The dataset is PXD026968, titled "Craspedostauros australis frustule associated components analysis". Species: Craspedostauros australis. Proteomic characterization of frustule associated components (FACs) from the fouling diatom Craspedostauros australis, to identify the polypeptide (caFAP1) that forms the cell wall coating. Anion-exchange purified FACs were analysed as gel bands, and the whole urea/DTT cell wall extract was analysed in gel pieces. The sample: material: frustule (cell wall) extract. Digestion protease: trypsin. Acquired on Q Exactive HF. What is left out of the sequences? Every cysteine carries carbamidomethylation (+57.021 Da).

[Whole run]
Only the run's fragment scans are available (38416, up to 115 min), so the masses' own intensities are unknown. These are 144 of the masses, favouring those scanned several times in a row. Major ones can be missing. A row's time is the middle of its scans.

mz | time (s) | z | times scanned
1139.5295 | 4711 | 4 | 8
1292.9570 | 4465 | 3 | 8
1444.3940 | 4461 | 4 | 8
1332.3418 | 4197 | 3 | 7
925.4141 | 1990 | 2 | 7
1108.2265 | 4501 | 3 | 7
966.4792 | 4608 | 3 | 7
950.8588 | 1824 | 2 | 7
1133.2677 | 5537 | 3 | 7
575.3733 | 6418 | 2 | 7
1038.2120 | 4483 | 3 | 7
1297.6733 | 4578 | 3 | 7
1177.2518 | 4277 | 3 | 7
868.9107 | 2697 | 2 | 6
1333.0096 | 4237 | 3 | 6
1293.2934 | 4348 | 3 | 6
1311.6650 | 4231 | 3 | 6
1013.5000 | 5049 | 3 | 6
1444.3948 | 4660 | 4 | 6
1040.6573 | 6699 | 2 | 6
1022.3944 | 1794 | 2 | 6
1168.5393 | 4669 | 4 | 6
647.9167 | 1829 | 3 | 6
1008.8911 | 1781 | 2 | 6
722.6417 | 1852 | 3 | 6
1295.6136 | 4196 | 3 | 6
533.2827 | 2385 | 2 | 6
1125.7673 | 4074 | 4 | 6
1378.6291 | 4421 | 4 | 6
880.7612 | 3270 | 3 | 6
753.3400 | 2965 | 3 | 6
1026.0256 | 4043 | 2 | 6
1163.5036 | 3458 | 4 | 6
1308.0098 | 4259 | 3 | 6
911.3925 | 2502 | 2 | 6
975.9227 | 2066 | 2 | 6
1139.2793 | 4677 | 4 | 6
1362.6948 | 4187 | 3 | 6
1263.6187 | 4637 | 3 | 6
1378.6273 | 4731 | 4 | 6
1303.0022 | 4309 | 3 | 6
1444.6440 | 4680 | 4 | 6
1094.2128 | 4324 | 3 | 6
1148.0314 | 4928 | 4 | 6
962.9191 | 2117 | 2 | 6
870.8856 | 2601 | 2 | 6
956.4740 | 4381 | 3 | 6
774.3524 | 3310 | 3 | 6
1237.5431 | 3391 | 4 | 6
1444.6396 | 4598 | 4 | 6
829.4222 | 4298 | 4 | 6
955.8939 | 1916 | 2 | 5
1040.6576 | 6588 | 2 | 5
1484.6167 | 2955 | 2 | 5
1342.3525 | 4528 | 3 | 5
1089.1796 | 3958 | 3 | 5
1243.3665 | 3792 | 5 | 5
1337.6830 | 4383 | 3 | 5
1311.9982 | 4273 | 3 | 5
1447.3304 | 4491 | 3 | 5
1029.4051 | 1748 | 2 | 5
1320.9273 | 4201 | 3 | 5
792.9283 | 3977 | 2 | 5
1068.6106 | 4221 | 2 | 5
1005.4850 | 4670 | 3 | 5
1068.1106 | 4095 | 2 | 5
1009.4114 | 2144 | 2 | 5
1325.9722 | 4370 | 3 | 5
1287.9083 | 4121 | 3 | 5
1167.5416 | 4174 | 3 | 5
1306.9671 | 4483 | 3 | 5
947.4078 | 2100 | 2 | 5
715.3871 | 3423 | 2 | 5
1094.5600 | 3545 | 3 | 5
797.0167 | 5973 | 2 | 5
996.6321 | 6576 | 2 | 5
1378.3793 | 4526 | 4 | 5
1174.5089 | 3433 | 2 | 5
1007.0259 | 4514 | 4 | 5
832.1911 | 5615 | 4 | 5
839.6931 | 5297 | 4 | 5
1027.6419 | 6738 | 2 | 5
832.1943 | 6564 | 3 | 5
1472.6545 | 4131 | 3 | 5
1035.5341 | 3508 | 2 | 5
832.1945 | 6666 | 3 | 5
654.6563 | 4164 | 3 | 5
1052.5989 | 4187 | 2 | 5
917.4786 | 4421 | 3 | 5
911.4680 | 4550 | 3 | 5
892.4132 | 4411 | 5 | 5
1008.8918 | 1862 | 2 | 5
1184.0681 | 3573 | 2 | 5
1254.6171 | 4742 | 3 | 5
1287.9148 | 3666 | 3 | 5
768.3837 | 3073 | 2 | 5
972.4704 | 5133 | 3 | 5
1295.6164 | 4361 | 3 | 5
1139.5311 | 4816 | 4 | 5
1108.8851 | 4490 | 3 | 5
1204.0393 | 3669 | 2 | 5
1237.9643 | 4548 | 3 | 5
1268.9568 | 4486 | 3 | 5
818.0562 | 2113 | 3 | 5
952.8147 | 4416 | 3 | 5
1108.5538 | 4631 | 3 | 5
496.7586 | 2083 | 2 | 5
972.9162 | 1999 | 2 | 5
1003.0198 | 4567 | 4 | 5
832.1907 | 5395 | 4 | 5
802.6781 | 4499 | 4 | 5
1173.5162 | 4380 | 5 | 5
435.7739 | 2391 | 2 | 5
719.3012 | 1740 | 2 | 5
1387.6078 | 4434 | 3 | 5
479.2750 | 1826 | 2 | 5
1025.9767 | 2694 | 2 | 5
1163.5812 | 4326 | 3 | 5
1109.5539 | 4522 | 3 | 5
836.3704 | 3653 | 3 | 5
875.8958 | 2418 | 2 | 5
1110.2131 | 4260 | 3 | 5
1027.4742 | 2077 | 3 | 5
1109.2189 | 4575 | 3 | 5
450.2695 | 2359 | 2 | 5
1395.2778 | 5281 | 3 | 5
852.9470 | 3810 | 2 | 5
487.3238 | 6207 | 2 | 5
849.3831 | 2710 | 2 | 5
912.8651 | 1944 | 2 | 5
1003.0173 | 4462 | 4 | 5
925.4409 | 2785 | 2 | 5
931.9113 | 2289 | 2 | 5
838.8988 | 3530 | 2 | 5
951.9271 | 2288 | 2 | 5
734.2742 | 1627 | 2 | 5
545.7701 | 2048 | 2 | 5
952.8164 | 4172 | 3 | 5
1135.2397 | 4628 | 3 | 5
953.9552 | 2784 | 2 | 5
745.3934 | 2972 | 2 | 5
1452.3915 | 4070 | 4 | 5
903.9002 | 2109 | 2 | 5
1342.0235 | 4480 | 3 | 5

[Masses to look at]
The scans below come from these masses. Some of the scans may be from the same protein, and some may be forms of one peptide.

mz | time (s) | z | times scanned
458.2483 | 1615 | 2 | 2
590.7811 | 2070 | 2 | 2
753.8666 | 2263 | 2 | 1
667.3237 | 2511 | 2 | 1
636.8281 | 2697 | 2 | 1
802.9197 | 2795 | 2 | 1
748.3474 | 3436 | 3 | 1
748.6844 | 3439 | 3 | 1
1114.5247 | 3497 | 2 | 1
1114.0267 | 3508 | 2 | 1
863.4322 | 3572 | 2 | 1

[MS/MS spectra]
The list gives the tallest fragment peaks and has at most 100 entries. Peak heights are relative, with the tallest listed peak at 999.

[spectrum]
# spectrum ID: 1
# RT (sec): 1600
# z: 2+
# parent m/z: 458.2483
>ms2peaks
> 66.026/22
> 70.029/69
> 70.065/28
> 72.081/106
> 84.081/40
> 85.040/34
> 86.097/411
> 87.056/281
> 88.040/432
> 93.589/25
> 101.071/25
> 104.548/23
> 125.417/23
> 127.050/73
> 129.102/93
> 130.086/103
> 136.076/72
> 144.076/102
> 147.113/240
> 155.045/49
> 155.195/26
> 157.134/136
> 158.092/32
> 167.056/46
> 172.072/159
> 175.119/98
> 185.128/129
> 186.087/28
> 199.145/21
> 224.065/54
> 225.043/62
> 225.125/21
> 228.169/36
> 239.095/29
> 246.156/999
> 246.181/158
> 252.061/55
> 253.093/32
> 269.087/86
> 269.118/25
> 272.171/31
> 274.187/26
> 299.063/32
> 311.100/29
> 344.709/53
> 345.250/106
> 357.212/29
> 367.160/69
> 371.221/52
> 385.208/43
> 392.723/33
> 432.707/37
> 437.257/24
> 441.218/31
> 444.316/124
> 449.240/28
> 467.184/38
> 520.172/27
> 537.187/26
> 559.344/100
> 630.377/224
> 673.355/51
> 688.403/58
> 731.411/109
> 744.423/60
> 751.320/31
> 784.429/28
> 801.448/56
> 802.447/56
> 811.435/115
First choice: NGNADVVVK (prob. 99%)
From: Circumsporozoite protein (CAUS1442_LOCUS12176, A0A7R9WYY4)
Fragment ions: imm(V) 72.081; imm(K-17) 84.081; a1 87.056; imm(D) 88.040; y1-18 129.102; y1-17 130.086; a2 144.076; y1 147.113; b2-17 155.045; b2 172.072; y2-18 228.169; y2 246.181; b3-17 269.087; y3 345.250; int(ADVV) 385.208; y4 444.316; prec-18^2 449.240; y5 559.344; y6 630.377; y7 744.423; y8 801.448; y8 13C 802.447

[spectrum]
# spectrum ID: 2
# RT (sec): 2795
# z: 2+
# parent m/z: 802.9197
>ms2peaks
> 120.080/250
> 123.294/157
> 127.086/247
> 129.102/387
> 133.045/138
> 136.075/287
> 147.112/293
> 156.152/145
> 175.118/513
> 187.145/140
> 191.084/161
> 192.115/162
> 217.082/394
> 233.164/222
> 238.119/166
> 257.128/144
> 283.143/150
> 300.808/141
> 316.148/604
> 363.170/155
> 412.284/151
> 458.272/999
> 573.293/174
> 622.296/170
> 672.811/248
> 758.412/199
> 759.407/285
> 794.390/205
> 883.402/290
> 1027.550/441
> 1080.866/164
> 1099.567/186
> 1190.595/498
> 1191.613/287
First choice: SEVVYGNAIVDPSVR (prob. 95%)
From: tRNA synthetases class I (E and Q) anti-codon binding domain-containing protein (CAUS1442_LOCUS228, A0A7R9ZJC2)
Fragment ions: imm(Y) 136.075; y1 175.118; b2 217.082; b3 316.148; y4 458.272; y5 573.293; y14^2 759.407; prec-17^2 794.390; y10 1027.550; y11 1190.595

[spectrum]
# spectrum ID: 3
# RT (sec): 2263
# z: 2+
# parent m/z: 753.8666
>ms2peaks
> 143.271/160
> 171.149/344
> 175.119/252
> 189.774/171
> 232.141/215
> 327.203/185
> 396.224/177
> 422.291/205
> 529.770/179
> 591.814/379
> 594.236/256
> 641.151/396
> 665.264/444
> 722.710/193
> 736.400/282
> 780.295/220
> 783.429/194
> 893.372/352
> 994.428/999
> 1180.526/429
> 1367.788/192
First choice: VVQSVTIDASCDGR (prob. 99%)
From: Circumsporozoite protein (CAUS1442_LOCUS12176, A0A7R9WYY4)
Fragment ions: a2 171.149; y1 175.119; y2 232.141; b3 327.203; b4-18 396.224; y5 594.236; y6 665.264; y7 780.295; y8 893.372; y9 994.428; y11 1180.526

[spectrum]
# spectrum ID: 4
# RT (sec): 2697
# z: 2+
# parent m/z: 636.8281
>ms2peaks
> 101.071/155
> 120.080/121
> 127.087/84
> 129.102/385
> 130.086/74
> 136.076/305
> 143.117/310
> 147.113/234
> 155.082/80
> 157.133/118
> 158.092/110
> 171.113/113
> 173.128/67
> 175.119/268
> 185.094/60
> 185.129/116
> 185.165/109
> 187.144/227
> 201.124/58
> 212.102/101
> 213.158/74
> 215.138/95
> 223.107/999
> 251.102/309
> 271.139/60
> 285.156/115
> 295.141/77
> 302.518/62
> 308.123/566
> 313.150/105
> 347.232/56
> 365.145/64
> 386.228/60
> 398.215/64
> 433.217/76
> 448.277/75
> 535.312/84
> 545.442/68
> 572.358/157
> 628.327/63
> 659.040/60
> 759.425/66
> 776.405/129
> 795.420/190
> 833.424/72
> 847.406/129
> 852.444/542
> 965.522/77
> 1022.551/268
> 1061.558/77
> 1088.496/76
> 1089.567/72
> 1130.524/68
First choice: SYGLGPYSTSIK (prob. 99%)
From: AAA+ ATPase domain-containing protein (CAUS1442_LOCUS12646, A0A7R9ZQL2)
Fragment ions: int(GP-28) 127.087; y1-18 129.102; y1-17 130.086; imm(Y) 136.076; int(GL-28) 143.117; y1 147.113; int(GP) 155.082; int(GL) 171.113; int(SI-28) 173.128; int(SI) 201.124; a2 223.107; b2 251.102; b3 308.123; y3 347.232; y7^2 398.215; y4 448.277; y5 535.312; y7 795.420; y8 852.444; y9 965.522; y10 1022.551

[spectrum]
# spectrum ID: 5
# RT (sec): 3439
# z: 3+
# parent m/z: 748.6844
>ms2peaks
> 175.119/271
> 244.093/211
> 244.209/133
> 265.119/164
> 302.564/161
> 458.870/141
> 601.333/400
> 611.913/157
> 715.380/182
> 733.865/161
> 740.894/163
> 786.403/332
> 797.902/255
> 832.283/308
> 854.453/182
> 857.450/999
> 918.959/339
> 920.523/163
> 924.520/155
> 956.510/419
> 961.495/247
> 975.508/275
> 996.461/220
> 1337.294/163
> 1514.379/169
First choice: M[Oxidation]YEDNYVDQLVAANPELSR isolated at M+1 (prob. 90%)
From: Acetyl-coenzyme A carboxylase carboxyl transferase subunit beta domain-containing protein (CAUS1442_LOCUS1336, A0A7R9WMA9)
Fragment ions: y1 175.119; int(DQ) 244.093; y5 601.333; y6 715.380; y7 786.403; b6 832.283; y8 857.450; y9 956.510

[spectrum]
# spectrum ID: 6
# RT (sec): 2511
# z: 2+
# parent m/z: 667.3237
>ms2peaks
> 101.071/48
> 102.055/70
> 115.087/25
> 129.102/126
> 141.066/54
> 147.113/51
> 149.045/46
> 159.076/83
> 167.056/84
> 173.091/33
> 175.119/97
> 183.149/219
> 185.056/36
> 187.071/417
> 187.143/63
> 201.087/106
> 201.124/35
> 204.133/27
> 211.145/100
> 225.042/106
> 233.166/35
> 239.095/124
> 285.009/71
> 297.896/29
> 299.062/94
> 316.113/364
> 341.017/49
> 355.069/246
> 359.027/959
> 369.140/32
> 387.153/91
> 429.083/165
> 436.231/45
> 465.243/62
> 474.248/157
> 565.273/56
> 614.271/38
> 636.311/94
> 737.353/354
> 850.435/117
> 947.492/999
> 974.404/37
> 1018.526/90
First choice: ADEAPITAENFR (prob. 99%)
From: Peptidyl-prolyl cis-trans isomerase (CAUS1442_LOCUS8332, A0A7R9WVE5)
Fragment ions: imm(E) 102.055; a2 159.076; int(TA) 173.091; y1 175.119; int(PI-28) 183.149; b2 187.071; int(EA) 201.087; int(PI) 211.145; b3 316.113; b4-18 369.140; b4 387.153; y3 436.231; y8-18^2 465.243; y8^2 474.248; y4 565.273; y5 636.311; y6 737.353; y7 850.435; y8 947.492; y9 1018.526

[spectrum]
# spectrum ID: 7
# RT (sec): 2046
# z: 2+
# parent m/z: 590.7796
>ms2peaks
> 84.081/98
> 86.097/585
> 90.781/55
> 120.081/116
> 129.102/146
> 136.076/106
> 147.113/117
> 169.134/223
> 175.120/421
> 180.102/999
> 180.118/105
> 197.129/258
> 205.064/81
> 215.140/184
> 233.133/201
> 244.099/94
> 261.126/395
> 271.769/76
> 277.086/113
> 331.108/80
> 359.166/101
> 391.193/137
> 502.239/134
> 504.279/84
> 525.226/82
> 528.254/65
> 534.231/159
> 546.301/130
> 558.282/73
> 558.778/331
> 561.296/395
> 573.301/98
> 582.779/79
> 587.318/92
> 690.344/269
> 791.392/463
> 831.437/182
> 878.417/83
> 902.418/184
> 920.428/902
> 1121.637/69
First choice: LM[Oxidation]ETEGLTDR (prob. 99%)
From: Sugar phosphate transporter domain-containing protein (CAUS1442_LOCUS6246, A0A7R9WUB6)
Fragment ions: imm(L/I) 86.097; y1 175.120; b2-64 197.129; int(LT) 215.140; a2 233.133; b2 261.126; int(M[Oxidation]E) 277.086; y3 391.193; y9-64^2 502.239; y4 504.279; y9-18^2 525.226; y9^2 534.231; prec-64^2 558.778; y5 561.296; y6 690.344; y7 791.392; y8-18 902.418; y8 920.428

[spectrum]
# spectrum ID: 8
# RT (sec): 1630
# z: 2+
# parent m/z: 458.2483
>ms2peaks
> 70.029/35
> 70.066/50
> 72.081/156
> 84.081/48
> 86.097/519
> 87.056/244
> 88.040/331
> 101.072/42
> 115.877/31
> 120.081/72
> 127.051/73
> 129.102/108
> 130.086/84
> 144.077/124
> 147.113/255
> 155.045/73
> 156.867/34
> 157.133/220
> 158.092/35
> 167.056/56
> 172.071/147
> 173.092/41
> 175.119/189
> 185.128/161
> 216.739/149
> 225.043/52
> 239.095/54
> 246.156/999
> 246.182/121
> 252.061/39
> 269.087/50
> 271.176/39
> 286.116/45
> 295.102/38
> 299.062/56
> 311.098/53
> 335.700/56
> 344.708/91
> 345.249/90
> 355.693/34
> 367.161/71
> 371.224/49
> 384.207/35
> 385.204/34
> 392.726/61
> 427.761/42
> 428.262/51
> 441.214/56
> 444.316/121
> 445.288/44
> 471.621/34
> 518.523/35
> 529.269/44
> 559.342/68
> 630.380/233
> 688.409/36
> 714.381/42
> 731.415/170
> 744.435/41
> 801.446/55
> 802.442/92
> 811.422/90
Same precursor as scan 1. Shared peaks include that scan's y1, y2, y3, y4, y5, y6, y7 and y8.
First choice: NGNADVVVK (prob. 99%)
From: Circumsporozoite protein (CAUS1442_LOCUS12176, A0A7R9WYY4)
Fragment ions: imm(V) 72.081; imm(K-17) 84.081; a1 87.056; imm(D) 88.040; y1-18 129.102; y1-17 130.086; a2 144.077; y1 147.113; b2-17 155.045; b2 172.071; y2 246.182; b3-17 269.087; y5-18^2 271.176; b3 286.116; y3 345.249; y4 444.316; y5 559.342; y6 630.380; y7 744.435; y8 801.446

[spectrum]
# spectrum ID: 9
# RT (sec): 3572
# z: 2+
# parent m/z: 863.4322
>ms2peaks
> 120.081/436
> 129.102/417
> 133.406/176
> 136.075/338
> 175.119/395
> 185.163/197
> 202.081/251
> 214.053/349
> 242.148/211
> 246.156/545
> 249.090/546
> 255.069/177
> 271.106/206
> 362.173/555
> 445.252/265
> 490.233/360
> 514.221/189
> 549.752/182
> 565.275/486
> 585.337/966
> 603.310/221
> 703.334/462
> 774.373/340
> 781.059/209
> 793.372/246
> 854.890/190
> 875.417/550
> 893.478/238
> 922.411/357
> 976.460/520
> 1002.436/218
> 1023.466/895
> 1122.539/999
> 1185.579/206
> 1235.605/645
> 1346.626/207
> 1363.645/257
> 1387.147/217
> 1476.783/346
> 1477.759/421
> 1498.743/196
First choice: TM[Oxidation]LQIVTELDGFDAR isolated at M+1 (prob. 99%)
From: AAA+ ATPase domain-containing protein (CAUS1442_LOCUS12646, A0A7R9ZQL2)
Fragment ions: imm(F) 120.081; y1 175.119; int(LQ) 242.148; y2 246.156; b2 249.090; b3 362.173; b4 490.233; y5 565.275; b5 603.310; y7 793.372; y8 922.411; y9 1023.466; y10 1122.539; y11 1235.605; y13 1476.783

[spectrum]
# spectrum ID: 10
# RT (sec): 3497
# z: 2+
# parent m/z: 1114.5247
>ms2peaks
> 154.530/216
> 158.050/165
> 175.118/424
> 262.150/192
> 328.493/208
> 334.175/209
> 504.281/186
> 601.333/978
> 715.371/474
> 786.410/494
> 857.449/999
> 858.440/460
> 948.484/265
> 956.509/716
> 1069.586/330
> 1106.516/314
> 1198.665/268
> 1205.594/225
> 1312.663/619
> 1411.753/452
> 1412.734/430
First choice: MYEDNYVDQLVAANPELSR isolated at M+1 (prob. 98%)
From: Acetyl-coenzyme A carboxylase carboxyl transferase subunit beta domain-containing protein (CAUS1442_LOCUS1336, A0A7R9WMA9)
Fragment ions: y1 175.118; y2 262.150; y4 504.281; y5 601.333; y6 715.371; y7 786.410; y8 857.449; y9 956.509; y10 1069.586; y12 1312.663; y13 1411.753

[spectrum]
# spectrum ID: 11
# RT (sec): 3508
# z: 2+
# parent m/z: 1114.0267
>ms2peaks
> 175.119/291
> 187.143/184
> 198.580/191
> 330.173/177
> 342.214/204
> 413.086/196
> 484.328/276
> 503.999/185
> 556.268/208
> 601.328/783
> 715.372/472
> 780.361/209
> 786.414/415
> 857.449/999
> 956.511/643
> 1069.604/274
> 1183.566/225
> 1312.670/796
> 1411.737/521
First choice: MYEDNYVDQLVAANPELSR (prob. 99%)
From: Acetyl-coenzyme A carboxylase carboxyl transferase subunit beta domain-containing protein (CAUS1442_LOCUS1336, A0A7R9WMA9)
Fragment ions: y1 175.119; y5 601.328; y6 715.372; y7 786.414; y8 857.449; y9 956.511; y10 1069.604; y12 1312.670; y13 1411.737

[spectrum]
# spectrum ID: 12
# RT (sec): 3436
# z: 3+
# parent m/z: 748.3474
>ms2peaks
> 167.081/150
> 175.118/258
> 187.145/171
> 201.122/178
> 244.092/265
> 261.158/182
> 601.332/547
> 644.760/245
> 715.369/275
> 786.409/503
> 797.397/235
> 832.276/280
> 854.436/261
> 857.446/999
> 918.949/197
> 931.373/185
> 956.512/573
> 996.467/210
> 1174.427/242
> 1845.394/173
Relative to scan 11, this peptide measures about 15.98 Da heavier. Recurring here: scan 11's y1, y5, y6, y7, y8 and y9.
First choice: M[Oxidation]YEDNYVDQLVAANPELSR (prob. 90%)
From: Acetyl-coenzyme A carboxylase carboxyl transferase subunit beta domain-containing protein (CAUS1442_LOCUS1336, A0A7R9WMA9)
Fragment ions: y1 175.118; int(LS) 201.122; int(DQ) 244.092; y5 601.332; y6 715.369; y7 786.409; b6 832.276; y8 857.446; y9 956.512; b9 1174.427

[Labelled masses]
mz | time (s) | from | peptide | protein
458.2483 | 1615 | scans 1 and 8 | NGNADVVVK | Circumsporozoite protein (A0A7R9WYY4)
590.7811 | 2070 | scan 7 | LM[Oxidation]ETEGLTDR | Sugar phosphate transporter domain-containing protein (A0A7R9WUB6)
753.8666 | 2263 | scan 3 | VVQSVTIDASCDGR | Circumsporozoite protein (A0A7R9WYY4)
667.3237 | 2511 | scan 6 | ADEAPITAENFR | Peptidyl-prolyl cis-trans isomerase (A0A7R9WVE5)
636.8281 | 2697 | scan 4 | SYGLGPYSTSIK | AAA+ ATPase domain-containing protein (A0A7R9ZQL2)
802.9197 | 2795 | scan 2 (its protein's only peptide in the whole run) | SEVVYGNAIVDPSVR | tRNA synthetases class I (E and Q) anti-codon binding domain-containing protein (A0A7R9ZJC2) (rests on one peptide)
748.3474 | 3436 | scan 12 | M[Oxidation]YEDNYVDQLVAANPELSR | Acetyl-coenzyme A carboxylase carboxyl transferase subunit beta domain-containing protein (A0A7R9WMA9)
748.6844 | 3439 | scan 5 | M[Oxidation]YEDNYVDQLVAANPELSR isolated at M+1 | Acetyl-coenzyme A carboxylase carboxyl transferase subunit beta domain-containing protein (A0A7R9WMA9)
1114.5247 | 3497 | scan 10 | MYEDNYVDQLVAANPELSR isolated at M+1 | Acetyl-coenzyme A carboxylase carboxyl transferase subunit beta domain-containing protein (A0A7R9WMA9)
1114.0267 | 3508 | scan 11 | MYEDNYVDQLVAANPELSR | Acetyl-coenzyme A carboxylase carboxyl transferase subunit beta domain-containing protein (A0A7R9WMA9)
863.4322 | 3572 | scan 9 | TM[Oxidation]LQIVTELDGFDAR isolated at M+1 | AAA+ ATPase domain-containing protein (A0A7R9ZQL2)

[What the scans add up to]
- Scans 1, 3 and 8: 2 peptides of Circumsporozoite protein (CAUS1442_LOCUS12176, A0A7R9WYY4). These scans cover residues 10-18 and 41-54 of its 253 residues.
- Scans 4 and 9: 2 peptides of AAA+ ATPase domain-containing protein (CAUS1442_LOCUS12646, A0A7R9ZQL2). These scans cover residues 17-28 and 302-316 of its 437 residues.